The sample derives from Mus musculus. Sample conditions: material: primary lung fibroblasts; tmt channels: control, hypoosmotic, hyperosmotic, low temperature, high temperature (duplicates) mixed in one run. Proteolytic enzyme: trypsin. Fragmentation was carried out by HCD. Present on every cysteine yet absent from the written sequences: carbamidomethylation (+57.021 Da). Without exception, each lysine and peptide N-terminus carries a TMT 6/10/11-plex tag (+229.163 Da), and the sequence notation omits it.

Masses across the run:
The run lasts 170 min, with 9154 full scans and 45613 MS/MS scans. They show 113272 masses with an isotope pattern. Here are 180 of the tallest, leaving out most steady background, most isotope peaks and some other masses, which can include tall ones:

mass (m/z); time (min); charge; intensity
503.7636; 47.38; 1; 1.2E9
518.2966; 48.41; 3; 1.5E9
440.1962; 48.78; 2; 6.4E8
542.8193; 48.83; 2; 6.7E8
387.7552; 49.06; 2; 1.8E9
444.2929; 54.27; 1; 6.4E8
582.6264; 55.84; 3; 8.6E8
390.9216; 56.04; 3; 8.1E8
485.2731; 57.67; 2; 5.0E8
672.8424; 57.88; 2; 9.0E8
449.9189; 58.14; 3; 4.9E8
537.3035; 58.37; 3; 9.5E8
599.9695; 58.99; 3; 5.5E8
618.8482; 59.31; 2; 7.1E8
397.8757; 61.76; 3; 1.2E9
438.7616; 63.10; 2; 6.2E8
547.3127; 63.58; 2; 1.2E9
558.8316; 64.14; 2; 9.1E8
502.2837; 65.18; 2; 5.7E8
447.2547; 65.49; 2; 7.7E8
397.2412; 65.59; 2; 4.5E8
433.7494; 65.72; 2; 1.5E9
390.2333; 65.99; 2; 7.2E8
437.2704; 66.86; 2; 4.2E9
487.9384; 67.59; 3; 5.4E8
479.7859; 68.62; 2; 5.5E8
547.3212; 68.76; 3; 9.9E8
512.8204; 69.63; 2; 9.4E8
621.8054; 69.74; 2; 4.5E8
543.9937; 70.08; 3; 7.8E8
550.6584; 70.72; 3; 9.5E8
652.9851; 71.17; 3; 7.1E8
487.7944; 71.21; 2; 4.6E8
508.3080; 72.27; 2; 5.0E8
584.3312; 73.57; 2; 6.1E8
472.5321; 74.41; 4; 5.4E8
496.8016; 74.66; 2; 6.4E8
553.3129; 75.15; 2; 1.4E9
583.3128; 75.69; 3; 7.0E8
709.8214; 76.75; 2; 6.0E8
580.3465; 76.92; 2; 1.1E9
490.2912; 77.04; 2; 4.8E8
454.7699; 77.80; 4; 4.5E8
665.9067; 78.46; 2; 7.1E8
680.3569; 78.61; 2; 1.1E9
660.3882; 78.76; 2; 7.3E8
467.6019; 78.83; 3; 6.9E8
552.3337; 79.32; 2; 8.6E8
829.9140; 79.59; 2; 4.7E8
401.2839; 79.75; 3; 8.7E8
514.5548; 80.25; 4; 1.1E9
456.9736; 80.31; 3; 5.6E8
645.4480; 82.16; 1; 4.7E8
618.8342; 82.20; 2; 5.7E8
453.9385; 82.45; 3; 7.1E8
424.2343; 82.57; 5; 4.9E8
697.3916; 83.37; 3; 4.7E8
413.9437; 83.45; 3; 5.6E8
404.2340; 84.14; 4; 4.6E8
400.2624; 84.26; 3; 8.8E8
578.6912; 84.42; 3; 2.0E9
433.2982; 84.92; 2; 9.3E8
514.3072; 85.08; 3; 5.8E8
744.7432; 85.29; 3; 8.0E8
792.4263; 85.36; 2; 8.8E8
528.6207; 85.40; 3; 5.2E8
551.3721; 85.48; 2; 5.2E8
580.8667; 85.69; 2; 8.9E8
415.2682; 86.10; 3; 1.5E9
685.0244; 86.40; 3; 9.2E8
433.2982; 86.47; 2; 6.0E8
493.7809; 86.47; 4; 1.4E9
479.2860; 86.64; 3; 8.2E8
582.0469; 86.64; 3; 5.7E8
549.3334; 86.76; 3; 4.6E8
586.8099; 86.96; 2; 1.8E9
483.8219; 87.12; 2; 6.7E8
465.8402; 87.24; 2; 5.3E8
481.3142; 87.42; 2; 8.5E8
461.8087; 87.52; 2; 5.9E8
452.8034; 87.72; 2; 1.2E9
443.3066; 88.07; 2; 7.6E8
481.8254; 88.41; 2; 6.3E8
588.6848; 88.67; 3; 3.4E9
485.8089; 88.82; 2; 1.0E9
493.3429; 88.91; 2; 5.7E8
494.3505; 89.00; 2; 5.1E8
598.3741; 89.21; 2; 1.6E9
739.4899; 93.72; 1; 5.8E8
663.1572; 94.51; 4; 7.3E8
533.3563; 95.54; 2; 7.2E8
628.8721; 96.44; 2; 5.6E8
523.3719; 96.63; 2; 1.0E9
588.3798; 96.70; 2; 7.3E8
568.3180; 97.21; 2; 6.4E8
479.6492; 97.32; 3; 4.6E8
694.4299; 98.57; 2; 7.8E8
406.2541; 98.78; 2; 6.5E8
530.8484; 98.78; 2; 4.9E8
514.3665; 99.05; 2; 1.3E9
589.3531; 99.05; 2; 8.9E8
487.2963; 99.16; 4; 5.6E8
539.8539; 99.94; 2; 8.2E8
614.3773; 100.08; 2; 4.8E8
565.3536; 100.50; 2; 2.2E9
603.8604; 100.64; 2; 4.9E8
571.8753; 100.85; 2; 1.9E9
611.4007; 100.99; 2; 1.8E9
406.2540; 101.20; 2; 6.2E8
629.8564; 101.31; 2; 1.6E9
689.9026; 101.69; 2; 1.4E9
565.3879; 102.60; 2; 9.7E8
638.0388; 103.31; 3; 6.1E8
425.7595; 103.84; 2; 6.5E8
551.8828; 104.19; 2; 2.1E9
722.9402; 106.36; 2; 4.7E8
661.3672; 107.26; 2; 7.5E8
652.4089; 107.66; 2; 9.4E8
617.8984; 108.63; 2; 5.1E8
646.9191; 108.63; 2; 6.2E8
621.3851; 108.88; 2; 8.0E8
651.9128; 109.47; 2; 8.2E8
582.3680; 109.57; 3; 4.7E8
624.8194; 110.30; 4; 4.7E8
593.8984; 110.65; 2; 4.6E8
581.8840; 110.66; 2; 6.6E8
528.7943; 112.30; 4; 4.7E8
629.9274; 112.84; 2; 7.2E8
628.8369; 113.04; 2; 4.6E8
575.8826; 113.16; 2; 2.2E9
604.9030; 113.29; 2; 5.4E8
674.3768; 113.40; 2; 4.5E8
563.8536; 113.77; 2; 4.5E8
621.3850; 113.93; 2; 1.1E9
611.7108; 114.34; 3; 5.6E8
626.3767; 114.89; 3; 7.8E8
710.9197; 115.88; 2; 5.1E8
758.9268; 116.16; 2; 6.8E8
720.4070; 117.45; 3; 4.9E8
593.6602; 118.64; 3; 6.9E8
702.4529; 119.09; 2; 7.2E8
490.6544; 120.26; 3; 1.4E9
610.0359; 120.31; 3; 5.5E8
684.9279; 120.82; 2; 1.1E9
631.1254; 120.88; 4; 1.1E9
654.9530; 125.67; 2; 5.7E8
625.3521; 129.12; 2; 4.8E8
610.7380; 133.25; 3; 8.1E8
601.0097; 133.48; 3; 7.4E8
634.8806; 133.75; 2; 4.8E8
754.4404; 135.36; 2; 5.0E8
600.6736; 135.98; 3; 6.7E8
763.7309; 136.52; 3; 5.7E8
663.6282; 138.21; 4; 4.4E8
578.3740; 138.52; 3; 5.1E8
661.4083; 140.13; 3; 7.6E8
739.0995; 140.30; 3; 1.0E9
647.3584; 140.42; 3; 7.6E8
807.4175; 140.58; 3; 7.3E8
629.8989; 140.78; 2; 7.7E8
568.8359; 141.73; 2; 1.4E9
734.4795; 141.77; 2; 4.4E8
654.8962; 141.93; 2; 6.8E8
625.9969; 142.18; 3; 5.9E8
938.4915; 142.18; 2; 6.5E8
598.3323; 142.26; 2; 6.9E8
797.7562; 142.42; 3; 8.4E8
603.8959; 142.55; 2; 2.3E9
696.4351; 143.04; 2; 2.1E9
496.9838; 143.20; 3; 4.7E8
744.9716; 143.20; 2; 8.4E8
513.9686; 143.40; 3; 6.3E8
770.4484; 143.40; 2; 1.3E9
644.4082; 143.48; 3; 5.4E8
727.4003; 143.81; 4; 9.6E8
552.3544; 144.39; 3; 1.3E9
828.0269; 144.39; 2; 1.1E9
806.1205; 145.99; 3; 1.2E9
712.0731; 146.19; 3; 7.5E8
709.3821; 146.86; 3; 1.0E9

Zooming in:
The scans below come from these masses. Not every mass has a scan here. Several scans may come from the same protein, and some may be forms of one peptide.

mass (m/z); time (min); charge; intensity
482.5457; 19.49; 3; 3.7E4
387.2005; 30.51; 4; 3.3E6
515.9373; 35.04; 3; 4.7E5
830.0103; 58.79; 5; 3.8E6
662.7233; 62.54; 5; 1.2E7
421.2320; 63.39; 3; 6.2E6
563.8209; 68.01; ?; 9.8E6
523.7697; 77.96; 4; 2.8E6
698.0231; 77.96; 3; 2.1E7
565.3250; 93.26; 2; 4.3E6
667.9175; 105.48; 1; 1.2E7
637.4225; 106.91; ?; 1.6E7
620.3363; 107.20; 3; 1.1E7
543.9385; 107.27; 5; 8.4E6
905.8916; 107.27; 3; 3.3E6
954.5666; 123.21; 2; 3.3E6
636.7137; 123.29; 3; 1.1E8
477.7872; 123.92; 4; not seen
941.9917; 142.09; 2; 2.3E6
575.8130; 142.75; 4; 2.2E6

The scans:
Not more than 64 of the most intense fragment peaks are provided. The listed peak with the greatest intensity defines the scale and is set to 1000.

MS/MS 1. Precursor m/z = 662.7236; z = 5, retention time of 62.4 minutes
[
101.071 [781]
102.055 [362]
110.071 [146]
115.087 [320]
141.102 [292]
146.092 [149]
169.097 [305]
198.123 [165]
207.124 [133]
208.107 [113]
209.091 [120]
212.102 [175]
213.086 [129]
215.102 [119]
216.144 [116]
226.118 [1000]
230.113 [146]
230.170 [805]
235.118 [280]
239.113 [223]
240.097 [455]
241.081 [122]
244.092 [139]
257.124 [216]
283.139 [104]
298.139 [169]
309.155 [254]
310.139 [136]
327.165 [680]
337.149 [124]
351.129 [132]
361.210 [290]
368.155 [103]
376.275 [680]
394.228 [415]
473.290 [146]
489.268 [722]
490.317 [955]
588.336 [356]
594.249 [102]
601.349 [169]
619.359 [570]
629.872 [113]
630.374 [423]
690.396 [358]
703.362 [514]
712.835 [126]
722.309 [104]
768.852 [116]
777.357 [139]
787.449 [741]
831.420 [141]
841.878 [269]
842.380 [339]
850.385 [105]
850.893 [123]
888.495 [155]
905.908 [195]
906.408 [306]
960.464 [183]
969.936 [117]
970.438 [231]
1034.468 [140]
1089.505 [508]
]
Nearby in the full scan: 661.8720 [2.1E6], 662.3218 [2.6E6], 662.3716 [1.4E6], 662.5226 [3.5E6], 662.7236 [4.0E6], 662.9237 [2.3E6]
Proposed peptide: MQVDQEEPHTEEQQQQPQTPAENK at M+2 95%
Protein: Heat shock 70 kDa protein 4 (Hspa4, Q61316)
Peak labels: 101.071 immonium Q, 102.055 immonium E, 110.071 immonium H, 141.102 internal-PA-CO, 169.097 internal-PA, 198.123 internal-QP-CO, 207.124 internal-PH-CO, 212.102 internal-QT-H2O, 215.102 internal-VD, 226.118 internal-QP, 230.113 internal-QT, 230.170 cleaved tag, 235.118 internal-PH, 239.113 internal-HT, 244.092 internal-DQ, 257.124 internal-QQ, 298.139 internal-PAE, 309.155 internal-PQT-H2O, 327.165 internal-PQT, 361.210 b1, 368.155 internal-HTE, 376.275 y1, 394.228 y5^2+, 473.290 y2-NH3, 489.268 b2, 490.317 y2, 588.336 b3, 594.249 internal-PHTEE, 601.349 y3-H2O, 619.359 y3, 690.396 y4, 703.362 b4, 712.835 b10^2+, 722.309 internal-PHTEEQ, 777.357 b11^2+, 787.449 y5, 831.420 b5, 841.878 b12^2+, 842.380 b12^2+ isotope, 888.495 y6, 905.908 b13^2+, 906.408 b13^2+ isotope, 960.464 b6, 969.936 b14^2+, 970.438 b14^2+ isotope, 1089.505 b7

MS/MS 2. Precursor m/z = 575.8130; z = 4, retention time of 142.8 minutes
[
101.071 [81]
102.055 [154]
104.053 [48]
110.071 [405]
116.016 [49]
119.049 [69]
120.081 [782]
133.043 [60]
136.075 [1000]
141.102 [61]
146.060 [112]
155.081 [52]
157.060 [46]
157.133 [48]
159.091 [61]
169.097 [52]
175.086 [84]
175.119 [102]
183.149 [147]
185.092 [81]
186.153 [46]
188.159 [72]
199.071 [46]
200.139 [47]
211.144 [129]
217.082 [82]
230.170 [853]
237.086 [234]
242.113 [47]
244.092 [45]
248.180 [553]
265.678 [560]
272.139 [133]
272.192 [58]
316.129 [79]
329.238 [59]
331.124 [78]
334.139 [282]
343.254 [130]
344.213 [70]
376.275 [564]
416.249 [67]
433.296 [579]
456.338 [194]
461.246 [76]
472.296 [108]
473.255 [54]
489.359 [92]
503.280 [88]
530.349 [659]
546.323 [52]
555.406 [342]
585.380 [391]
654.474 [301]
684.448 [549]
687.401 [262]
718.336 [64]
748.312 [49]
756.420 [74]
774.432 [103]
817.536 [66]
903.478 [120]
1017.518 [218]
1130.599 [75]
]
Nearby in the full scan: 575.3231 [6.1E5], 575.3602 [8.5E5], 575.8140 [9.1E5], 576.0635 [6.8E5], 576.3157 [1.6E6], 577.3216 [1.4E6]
Proposed peptide: WSAISENLFATTGYPGK 99%
Protein: Nucleoporin Nup37 (Nup37, Q9CWU9)
Peak labels: 102.055 immonium E, 120.081 immonium F, 136.075 immonium Y, 155.081 internal-PG, 159.091 immonium W, 199.071 internal-SE-H2O, 217.082 internal-SE, 230.170 cleaved tag, 244.092 internal-EN, 265.678 y3^2+, 331.124 internal-SEN, 376.275 y1, 416.249 b1, 433.296 y2, 503.280 b2, 530.349 y3, 546.323 a3, 687.401 b4, 756.420 b5-H2O, 774.432 b5, 903.478 b6, 1017.518 b7, 1130.599 b8

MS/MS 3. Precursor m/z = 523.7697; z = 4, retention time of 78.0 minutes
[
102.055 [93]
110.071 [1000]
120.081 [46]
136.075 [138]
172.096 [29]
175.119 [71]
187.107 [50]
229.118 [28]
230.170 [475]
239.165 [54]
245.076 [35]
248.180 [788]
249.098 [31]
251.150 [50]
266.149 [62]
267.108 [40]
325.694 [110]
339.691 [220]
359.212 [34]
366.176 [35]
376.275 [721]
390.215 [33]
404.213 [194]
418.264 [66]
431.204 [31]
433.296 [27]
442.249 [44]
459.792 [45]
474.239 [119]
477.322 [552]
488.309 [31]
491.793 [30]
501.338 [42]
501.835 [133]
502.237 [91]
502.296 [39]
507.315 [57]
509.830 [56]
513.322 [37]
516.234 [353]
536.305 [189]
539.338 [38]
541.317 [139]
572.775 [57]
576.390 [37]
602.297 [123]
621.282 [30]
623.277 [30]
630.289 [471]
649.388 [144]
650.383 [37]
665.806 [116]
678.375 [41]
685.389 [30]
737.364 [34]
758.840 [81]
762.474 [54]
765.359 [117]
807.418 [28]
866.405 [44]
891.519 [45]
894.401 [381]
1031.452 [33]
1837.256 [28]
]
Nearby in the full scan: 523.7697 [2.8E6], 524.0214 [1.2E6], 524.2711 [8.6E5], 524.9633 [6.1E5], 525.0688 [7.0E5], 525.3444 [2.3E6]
Proposed peptide: EDQYEHLDAADVTK 99%
Protein: Heat shock 70 kDa protein 4 (Hspa4, Q61316)
Peak labels: 102.055 immonium E, 110.071 immonium H, 136.075 immonium Y, 229.118 internal-LD, 230.170 cleaved tag, 239.165 y2^2+, 249.098 internal-EH-H2O, 251.150 internal-HL, 267.108 internal-EH, 359.212 b1, 366.176 internal-HLD, 376.275 y1, 474.239 b2, 477.322 y2, 516.234 b6^2+, 572.775 b7^2+, 576.390 y3, 602.297 b3, 621.282 b8-H2O^2+, 630.289 b8^2+, 665.806 b9^2+, 737.364 a4, 758.840 b11^2+, 765.359 b4, 866.405 a5, 894.401 b5, 1031.452 b6

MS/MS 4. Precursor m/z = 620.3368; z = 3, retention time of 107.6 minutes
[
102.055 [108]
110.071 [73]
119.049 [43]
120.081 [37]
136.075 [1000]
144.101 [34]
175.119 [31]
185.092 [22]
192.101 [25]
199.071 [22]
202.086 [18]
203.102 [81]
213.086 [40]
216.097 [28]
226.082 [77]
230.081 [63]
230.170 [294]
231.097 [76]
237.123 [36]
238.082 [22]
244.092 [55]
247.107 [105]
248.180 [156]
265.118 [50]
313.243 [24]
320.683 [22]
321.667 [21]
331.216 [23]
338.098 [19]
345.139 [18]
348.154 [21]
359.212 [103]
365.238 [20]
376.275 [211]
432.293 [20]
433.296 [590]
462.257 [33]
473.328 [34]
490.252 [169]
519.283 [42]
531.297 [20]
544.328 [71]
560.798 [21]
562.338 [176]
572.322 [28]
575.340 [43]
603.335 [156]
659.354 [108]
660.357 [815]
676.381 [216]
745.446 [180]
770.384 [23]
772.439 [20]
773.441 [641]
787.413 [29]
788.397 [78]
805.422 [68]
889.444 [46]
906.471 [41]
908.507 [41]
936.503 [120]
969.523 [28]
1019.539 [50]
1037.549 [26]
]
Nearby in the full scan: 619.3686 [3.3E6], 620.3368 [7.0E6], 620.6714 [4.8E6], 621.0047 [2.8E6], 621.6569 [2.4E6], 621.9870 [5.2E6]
Proposed peptide: EMLALYTENEGK at M+3 99%
Protein: Heat shock 70 kDa protein 4 (Hspa4, Q61316)
Peak labels: 102.055 immonium E, 136.075 immonium Y, 203.102 internal-TE-CO, 213.086 internal-TE-H2O, 216.097 internal-EN-CO, 226.082 internal-EN-H2O, 230.170 cleaved tag, 231.097 internal-TE, 237.123 internal-YT-CO, 244.092 internal-EN, 247.107 internal-YT-H2O, 265.118 internal-YT, 331.216 a1, 345.139 internal-TEN, 359.212 b1, 376.275 y1, 433.296 y2, 462.257 a2, 490.252 b2, 544.328 y3-H2O, 562.338 y3, 575.340 a3, 603.335 b3, 659.354 y4-NH3, 660.357 y4-NH3 isotope, 676.381 y4, 787.413 y5-H2O, 788.397 y5-NH3, 805.422 y5, 889.444 y6-NH3, 906.471 y6

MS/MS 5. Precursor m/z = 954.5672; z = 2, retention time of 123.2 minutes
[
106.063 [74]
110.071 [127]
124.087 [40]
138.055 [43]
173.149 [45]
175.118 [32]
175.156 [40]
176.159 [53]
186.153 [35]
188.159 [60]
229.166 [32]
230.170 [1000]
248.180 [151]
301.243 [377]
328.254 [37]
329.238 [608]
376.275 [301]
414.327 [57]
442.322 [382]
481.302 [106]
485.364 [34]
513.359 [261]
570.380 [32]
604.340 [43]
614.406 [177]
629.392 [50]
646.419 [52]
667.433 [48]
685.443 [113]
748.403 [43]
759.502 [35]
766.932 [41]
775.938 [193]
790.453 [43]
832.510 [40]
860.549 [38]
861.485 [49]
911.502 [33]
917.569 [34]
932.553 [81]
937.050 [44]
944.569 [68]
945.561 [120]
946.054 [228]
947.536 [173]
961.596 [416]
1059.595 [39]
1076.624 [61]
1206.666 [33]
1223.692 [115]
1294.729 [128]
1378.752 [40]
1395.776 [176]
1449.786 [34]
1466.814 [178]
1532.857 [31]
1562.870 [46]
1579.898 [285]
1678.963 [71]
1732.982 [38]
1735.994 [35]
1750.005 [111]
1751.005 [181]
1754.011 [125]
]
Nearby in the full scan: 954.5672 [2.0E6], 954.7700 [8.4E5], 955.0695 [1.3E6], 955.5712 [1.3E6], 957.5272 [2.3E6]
Proposed peptide: VLATAFDTTLGGRK 99%
Protein: Heat shock 70 kDa protein 4 (Hspa4, Q61316)
Peak labels: 230.170 cleaved tag, 301.243 a1, 329.238 b1, 376.275 y1, 414.327 a2, 442.322 b2, 481.302 y7^2+, 485.364 a3, 513.359 b3, 614.406 b4, 629.392 y4-NH3, 646.419 y4, 667.433 b5-H2O, 685.443 b5, 759.502 y5, 766.932 b13^2+, 790.453 y13^2+, 832.510 b6, 860.549 y6, 944.569 y7-NH3, 945.561 precursor-H2O^2+, 946.054 precursor-NH3^2+, 947.536 b7, 961.596 y7, 1059.595 y8-NH3, 1076.624 y8, 1206.666 y9-NH3, 1223.692 y9, 1294.729 y10, 1378.752 y11-NH3, 1395.776 y11, 1449.786 y12-NH3, 1466.814 y12, 1532.857 b13, 1562.870 y13-NH3, 1579.898 y13

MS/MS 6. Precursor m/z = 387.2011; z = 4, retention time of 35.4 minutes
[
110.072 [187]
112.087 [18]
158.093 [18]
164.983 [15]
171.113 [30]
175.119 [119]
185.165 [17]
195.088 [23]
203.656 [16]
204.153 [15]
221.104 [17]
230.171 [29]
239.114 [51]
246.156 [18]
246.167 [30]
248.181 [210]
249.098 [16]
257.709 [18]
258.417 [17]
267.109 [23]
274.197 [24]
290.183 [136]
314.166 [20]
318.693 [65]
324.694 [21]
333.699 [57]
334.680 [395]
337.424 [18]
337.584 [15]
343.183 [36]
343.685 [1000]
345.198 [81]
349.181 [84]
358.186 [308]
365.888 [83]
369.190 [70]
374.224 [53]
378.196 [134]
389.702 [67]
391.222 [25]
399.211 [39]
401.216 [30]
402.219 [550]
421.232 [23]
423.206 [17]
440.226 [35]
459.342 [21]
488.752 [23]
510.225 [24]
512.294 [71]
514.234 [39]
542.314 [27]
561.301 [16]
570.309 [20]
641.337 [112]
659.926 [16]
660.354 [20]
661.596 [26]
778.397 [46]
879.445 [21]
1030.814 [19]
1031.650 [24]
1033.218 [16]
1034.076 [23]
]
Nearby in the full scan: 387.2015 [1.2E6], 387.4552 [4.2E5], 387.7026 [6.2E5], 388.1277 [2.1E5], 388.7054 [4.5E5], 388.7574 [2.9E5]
Proposed peptide: DGPAPTHELSHR 90%
Protein: Coiled-coil domain-containing protein 9 (Ccdc9, Q8VC31)
Peak labels: 110.072 immonium H, 112.087 immonium R-NH3, 158.093 y1-NH3, 175.119 y1, 230.171 cleaved tag, 345.198 b1, 374.224 a2, 389.702 y6^2+, 399.211 y3, 402.219 b2, 440.226 y7^2+, 488.752 y8^2+, 512.294 y4, 542.314 a4, 570.309 b4, 641.337 y5, 778.397 y6, 879.445 y7

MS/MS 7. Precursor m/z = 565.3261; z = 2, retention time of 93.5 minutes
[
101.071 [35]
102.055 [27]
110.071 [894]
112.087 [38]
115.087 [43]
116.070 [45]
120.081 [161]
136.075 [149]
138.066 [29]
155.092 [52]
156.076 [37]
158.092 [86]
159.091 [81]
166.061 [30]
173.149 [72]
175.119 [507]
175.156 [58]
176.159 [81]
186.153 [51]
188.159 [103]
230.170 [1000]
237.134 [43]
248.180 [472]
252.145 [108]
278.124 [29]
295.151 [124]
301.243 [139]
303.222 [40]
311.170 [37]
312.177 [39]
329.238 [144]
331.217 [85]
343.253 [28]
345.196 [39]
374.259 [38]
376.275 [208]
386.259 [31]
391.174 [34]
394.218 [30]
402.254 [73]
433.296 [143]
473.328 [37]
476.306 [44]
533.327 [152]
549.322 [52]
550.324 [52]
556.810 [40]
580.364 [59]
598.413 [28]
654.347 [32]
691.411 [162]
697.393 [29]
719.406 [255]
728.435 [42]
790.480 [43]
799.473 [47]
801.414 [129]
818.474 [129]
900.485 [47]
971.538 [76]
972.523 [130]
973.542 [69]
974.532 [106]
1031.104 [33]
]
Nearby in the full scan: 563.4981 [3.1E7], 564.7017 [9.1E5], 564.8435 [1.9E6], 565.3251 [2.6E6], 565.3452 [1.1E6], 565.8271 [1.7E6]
Proposed peptide: VFGWVHR 99%
Protein: Asparagine--tRNA ligase, cytoplasmic (Nars1, Q8BP47)
Peak labels: 110.071 immonium H, 112.087 immonium R-NH3, 120.081 immonium F, 158.092 y1-NH3, 159.091 immonium W, 175.119 y1, 230.170 cleaved tag, 237.134 internal-VH, 295.151 y2-NH3, 301.243 a1, 312.177 y2, 329.238 b1, 391.174 internal-FGW, 394.218 y3-NH3, 476.306 b2, 533.327 b3, 556.810 precursor-NH3^2+, 654.347 y5, 691.411 a4, 719.406 b4, 790.480 a5, 801.414 y6, 818.474 b5

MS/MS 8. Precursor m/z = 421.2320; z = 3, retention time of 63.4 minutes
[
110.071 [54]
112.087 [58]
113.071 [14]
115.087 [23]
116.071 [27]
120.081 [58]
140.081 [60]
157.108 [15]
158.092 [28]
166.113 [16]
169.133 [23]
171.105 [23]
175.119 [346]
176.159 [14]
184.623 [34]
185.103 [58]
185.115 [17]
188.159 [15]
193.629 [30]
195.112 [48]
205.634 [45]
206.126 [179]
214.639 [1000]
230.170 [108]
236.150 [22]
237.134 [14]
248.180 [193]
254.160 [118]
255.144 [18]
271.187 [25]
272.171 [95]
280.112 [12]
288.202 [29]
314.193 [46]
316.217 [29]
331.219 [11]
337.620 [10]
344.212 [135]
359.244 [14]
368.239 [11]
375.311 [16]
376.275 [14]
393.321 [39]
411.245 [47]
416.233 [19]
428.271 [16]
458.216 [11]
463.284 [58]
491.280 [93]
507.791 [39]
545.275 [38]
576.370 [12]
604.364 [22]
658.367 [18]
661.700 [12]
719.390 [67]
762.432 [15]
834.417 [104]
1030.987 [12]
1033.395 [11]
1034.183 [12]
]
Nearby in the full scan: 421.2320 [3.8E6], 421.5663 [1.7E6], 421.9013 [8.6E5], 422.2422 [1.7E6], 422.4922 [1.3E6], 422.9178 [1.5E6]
Proposed peptide: NFLDDPRR 99%
Protein: Coiled-coil domain-containing protein 9 (Ccdc9, Q8VC31)
Peak labels: 112.087 immonium R-NH3, 120.081 immonium F, 157.108 y1-H2O, 158.092 y1-NH3, 166.113 y2^2+, 175.119 y1, 206.126 y3-NH3^2+, 214.639 y3^2+, 230.170 cleaved tag, 254.160 internal-PR, 314.193 y2-NH3, 316.217 a1, 331.219 y2, 344.212 b1, 411.245 y3-NH3, 428.271 y3, 463.284 a2, 491.280 b2, 576.370 a3, 604.364 b3, 719.390 b4, 834.417 b5

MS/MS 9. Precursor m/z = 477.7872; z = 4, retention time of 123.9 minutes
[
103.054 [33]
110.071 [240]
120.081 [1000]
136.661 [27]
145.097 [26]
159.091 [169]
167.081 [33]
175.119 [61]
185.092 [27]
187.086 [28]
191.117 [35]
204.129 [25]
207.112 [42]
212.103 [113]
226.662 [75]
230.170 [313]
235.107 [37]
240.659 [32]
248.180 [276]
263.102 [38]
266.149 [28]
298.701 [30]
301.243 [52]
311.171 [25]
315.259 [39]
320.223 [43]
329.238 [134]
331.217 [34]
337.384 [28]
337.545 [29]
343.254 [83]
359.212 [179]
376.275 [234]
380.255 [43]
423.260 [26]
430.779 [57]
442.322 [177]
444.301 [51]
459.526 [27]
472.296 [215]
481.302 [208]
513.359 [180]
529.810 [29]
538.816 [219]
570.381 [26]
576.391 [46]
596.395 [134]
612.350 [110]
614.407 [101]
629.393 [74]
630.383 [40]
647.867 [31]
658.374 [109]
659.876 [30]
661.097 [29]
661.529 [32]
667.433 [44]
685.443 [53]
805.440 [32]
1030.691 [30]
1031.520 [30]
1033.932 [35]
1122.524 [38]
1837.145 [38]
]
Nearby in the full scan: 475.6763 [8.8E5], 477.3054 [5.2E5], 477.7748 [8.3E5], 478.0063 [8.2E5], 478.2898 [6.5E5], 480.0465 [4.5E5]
Same neutral mass as scan 5, at another charge. The peaks in common include that scan's b1, b2, b3, b4, b5, y1 and y7^2+.
Proposed peptide: VLATAFDTTLGGRK 99%
Protein: Heat shock 70 kDa protein 4 (Hspa4, Q61316)
Peak labels: 120.081 immonium F, 230.170 cleaved tag, 235.107 internal-FD-CO, 263.102 internal-FD, 301.243 a1, 329.238 b1, 376.275 y1, 380.255 y5^2+, 430.779 y6^2+, 442.322 b2, 472.296 y7-H2O^2+, 481.302 y7^2+, 513.359 b3, 529.810 y8-H2O^2+, 538.816 y8^2+, 596.395 b4-H2O, 612.350 y9^2+, 614.407 b4, 629.393 y4-NH3, 647.867 y10^2+, 667.433 b5-H2O, 685.443 b5

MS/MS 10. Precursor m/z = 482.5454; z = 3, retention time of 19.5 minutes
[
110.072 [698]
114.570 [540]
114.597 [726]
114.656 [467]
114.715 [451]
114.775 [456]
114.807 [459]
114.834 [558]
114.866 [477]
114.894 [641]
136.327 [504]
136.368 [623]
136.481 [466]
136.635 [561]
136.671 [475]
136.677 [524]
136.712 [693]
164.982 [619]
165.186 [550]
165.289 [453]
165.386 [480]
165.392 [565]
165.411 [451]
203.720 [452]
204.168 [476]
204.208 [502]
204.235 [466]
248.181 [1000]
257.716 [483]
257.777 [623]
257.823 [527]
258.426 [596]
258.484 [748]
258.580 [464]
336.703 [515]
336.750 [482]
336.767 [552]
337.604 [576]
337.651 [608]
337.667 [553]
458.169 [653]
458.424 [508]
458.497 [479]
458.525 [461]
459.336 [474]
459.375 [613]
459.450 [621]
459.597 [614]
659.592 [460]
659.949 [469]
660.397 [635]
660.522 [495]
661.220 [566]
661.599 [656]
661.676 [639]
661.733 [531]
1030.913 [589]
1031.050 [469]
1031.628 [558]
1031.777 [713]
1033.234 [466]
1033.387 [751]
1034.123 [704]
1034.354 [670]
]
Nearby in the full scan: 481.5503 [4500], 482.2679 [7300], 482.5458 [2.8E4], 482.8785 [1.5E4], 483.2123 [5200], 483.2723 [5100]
Proposed peptide: none found

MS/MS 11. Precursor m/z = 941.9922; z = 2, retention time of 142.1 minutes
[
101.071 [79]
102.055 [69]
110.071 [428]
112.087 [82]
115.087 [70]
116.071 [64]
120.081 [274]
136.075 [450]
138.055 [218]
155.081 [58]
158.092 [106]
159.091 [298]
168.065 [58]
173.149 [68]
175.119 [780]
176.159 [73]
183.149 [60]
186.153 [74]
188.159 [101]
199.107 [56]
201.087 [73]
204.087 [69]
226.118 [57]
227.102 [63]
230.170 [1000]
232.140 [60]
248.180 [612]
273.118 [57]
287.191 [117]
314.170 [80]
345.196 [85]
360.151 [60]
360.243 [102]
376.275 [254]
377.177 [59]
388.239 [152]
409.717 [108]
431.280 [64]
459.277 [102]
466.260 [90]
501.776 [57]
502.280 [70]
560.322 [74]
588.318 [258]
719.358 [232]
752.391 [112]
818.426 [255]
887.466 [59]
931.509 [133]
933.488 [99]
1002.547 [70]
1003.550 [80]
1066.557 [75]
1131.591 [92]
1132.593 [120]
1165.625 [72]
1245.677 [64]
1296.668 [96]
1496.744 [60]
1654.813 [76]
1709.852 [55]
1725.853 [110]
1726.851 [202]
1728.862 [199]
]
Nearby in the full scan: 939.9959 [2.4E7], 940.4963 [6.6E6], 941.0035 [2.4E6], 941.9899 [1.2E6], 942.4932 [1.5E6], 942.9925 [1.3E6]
Proposed peptide: GTAEMVLAELYVSDR 99%
Protein: Asparagine--tRNA ligase, cytoplasmic (Nars1, Q8BP47)
Peak labels: 102.055 immonium E, 112.087 immonium R-NH3, 136.075 immonium Y, 158.092 y1-NH3, 175.119 y1, 230.170 cleaved tag, 273.118 y2-NH3, 287.191 b1, 314.170 internal-LAE, 360.151 y3-NH3, 360.243 a2, 377.177 y3, 388.239 b2, 431.280 a3, 459.277 b3, 560.322 a4, 588.318 b4, 719.358 b5, 752.391 y6, 818.426 b6, 931.509 b7, 1002.547 b8, 1003.550 b8 isotope, 1131.591 b9, 1132.593 b9 isotope

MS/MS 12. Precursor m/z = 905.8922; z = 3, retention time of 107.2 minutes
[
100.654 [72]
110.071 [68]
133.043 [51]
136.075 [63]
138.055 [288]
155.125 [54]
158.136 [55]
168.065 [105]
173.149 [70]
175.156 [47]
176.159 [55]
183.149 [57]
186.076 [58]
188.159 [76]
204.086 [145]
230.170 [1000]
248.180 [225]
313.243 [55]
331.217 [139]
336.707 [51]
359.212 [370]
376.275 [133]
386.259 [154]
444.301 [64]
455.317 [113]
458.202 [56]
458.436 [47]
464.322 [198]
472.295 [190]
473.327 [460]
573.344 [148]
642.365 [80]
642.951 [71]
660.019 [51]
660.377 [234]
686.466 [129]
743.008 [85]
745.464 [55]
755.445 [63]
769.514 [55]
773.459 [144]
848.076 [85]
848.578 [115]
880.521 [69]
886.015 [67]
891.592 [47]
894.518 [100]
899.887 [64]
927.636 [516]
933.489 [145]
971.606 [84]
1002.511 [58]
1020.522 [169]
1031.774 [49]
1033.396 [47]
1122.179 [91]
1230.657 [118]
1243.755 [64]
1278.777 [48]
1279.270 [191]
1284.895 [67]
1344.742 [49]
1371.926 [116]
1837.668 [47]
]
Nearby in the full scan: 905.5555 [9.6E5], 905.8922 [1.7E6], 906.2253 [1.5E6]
Proposed peptide: ELTSICSPIISKPKPK at M+1 99%
Protein: Heat shock 70 kDa protein 4 (Hspa4, Q61316)
Peak labels: 133.043 immonium C(cam), 230.170 cleaved tag, 331.217 a1, 359.212 b1, 376.275 y1, 444.301 a2, 455.317 y2-H2O, 464.322 y4^2+, 472.295 b2, 473.327 y2, 573.344 b3, 642.365 b4-H2O, 642.951 y5^2+, 660.377 b4, 686.466 y6^2+, 743.008 y7^2+, 745.464 a5, 755.445 b5-H2O, 773.459 b5, 848.076 y9^2+, 848.578 y9^2+ isotope, 891.592 y10^2+, 894.518 b12^2+, 899.887 precursor-NH3^3+, 927.636 y4, 933.489 b6, 971.606 y11^2+, 1002.511 b7-H2O, 1020.522 b7, 1122.179 y14^2+, 1230.657 b9, 1284.895 y5, 1371.926 y6

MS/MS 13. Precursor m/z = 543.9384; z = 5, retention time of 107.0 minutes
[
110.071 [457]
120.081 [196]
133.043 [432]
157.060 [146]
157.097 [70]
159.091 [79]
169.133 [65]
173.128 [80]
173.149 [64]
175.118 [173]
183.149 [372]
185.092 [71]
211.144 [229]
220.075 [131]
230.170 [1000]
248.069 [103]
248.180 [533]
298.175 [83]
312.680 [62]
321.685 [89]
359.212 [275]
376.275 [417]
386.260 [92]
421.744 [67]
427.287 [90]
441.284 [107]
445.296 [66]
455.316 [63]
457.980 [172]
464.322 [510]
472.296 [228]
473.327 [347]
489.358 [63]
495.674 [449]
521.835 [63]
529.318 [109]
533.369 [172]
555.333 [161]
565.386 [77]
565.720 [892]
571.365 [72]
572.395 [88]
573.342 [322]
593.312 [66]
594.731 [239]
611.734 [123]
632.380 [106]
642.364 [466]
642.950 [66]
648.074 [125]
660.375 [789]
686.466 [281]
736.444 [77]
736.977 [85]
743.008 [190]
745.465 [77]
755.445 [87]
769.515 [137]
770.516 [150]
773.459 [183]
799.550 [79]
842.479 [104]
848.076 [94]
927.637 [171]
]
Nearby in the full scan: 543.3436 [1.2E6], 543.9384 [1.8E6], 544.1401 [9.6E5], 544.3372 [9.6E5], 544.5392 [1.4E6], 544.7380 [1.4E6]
Proposed peptide: ELTSICSPIISKPKPK at M+1 99%
Protein: Heat shock 70 kDa protein 4 (Hspa4, Q61316)
Peak labels: 133.043 immonium C(cam), 157.097 internal-SP-CO, 183.149 internal-PI-CO, 185.092 internal-SP, 211.144 internal-PI, 220.075 internal-CS-CO, 230.170 cleaved tag, 248.069 internal-CS, 298.175 internal-SPI, 359.212 b1, 376.275 y1, 427.287 internal-SK-H2O, 445.296 internal-SK, 455.316 y2-H2O, 457.980 y6^3+, 464.322 y4^2+, 472.296 b2, 473.327 y2, 495.674 y7^3+, 533.369 y8^3+, 555.333 b3-H2O, 565.720 y9^3+, 573.342 b3, 594.731 y10^3+, 632.380 a4, 642.364 b4-H2O, 642.950 y5^2+, 648.074 y11^3+, 660.375 b4, 686.466 y6^2+, 743.008 y7^2+, 745.465 a5, 755.445 b5-H2O, 773.459 b5, 799.550 y8^2+, 848.076 y9^2+, 927.637 y4

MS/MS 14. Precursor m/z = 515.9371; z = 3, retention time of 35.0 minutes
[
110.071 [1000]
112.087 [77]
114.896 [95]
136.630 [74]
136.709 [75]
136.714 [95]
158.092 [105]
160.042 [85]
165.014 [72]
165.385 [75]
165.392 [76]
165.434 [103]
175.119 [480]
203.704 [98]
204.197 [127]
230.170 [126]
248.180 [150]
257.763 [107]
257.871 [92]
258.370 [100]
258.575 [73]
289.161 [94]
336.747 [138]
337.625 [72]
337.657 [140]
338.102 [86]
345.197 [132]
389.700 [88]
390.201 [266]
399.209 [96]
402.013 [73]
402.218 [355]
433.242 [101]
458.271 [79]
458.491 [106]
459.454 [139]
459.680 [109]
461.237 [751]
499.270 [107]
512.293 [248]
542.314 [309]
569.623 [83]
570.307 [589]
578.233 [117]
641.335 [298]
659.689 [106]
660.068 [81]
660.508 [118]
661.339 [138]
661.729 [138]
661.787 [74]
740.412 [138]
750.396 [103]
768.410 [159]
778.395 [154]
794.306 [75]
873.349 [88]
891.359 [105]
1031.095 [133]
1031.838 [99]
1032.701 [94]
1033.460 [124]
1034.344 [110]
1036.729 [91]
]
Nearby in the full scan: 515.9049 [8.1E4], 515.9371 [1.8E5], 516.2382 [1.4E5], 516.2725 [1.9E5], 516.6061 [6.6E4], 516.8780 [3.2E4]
The same neutral mass as scan 6, in a different charge state and at about the same time. Shared peaks include that scan's b2, b4, y1, y3, y4, y5, y6 and y6^2+.
Proposed peptide: DGPAPTHELSHR 99%
Protein: Coiled-coil domain-containing protein 9 (Ccdc9, Q8VC31)
Peak labels: 110.071 immonium H, 112.087 immonium R-NH3, 158.092 y1-NH3, 175.119 y1, 230.170 cleaved tag, 345.197 b1, 389.700 y6^2+, 399.209 y3, 402.218 b2, 499.270 b3, 512.293 y4, 542.314 a4, 570.307 b4, 641.335 y5, 740.412 a6, 750.396 b6-H2O, 768.410 b6, 778.395 y6

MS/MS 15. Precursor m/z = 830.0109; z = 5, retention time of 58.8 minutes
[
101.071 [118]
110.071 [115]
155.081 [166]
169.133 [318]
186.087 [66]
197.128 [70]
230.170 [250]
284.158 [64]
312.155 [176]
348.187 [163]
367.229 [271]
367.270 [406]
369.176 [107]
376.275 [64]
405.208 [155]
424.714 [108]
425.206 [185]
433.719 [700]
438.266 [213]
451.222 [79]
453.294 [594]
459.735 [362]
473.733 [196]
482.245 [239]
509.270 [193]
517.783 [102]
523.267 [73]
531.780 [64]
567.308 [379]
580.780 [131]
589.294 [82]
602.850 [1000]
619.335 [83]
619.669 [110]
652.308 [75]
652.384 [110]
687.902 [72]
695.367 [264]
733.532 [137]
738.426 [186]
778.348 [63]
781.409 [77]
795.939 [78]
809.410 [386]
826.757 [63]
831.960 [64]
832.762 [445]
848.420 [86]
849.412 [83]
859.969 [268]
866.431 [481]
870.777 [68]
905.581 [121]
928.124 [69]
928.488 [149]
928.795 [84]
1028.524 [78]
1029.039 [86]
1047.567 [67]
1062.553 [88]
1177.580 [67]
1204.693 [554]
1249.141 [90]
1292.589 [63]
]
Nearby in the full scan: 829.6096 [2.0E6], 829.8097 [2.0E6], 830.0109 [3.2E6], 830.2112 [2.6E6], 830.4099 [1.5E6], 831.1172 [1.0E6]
Proposed peptide: HAEQNGPVDGQGDNPGSQAAEHGADTAVPSDGDKK at M+2 95%
Protein: Heat shock 70 kDa protein 4 (Hspa4, Q61316)
Peak labels: 101.071 immonium Q, 110.071 immonium H, 155.081 internal-GP, 169.133 internal-PV-CO, 186.087 internal-GQ, 197.128 internal-PV, 230.170 cleaved tag, 284.158 b3^2+, 312.155 internal-PVD, 348.187 b4^2+, 367.229 b1, 367.270 y2^2+, 369.176 internal-GPVD, 376.275 y1, 405.208 b5^2+, 424.714 b6-H2O^2+, 425.206 b6-NH3^2+, 433.719 b6^2+, 438.266 b2, 453.294 y4^2+, 473.733 b7-NH3^2+, 482.245 b7^2+, 523.267 b8-NH3^2+, 531.780 b8^2+, 567.308 b3, 580.780 b9-NH3^2+, 589.294 b9^2+, 602.850 y7^2+, 619.335 y14^3+, 619.669 y14^3+ isotope, 652.384 y8^2+, 687.902 y9^2+, 695.367 b4, 733.532 y2, 738.426 y10^2+, 781.409 y19^3+, 795.939 y11^2+, 809.410 b5, 832.762 y21^3+, 848.420 b6-H2O, 849.412 b6-NH3, 859.969 y13^2+, 866.431 b6, 870.777 y22^3+, 905.581 y4, 928.124 y24^3+, 1062.553 b8, 1177.580 b9, 1204.693 y7

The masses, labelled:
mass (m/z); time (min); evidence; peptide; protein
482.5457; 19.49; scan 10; unlabelled; -
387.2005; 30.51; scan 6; DGPAPTHELSHR; Ccdc9
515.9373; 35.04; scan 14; DGPAPTHELSHR; Ccdc9
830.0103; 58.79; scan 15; HAEQNGPVDGQGDNPGSQAAEHGADTAVPSDGDKK at M+2; Hspa4
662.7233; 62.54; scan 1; MQVDQEEPHTEEQQQQPQTPAENK at M+2; Hspa4
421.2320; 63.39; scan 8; NFLDDPRR; Ccdc9
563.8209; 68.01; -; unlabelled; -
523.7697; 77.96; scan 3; EDQYEHLDAADVTK; Hspa4
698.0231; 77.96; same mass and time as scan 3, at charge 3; EDQYEHLDAADVTK; Hspa4
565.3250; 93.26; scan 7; VFGWVHR; Nars1
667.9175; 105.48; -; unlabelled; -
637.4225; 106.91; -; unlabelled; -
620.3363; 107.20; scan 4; EMLALYTENEGK at M+3; Hspa4
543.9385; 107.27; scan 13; ELTSICSPIISKPKPK at M+1; Hspa4
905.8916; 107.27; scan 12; ELTSICSPIISKPKPK at M+1; Hspa4
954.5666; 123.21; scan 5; VLATAFDTTLGGRK; Hspa4
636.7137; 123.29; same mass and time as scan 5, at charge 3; VLATAFDTTLGGRK; Hspa4
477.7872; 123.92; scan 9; VLATAFDTTLGGRK; Hspa4
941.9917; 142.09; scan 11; GTAEMVLAELYVSDR; Nars1
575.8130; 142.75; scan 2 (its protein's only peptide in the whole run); WSAISENLFATTGYPGK; Nup37 (rests on one peptide)

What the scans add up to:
- Scans 1, 3, 4, 5, 9, 12, 13 and 15: 6 peptides of Heat shock 70 kDa protein 4 (Hspa4, Q61316). These scans cover residues 222-235, 522-545, 593-604, 721-734, 775-790 and 800-834 of its 841 residues.
- Scans 6, 8 and 14: 2 peptides of Coiled-coil domain-containing protein 9 (Ccdc9, Q8VC31). These scans cover residues 191-198 and 302-313 of its 543 residues.
- Scans 7 and 11: 2 peptides of Asparagine--tRNA ligase, cytoplasmic (Nars1, Q8BP47). These scans cover residues 8-22 and 141-147 of its 559 residues.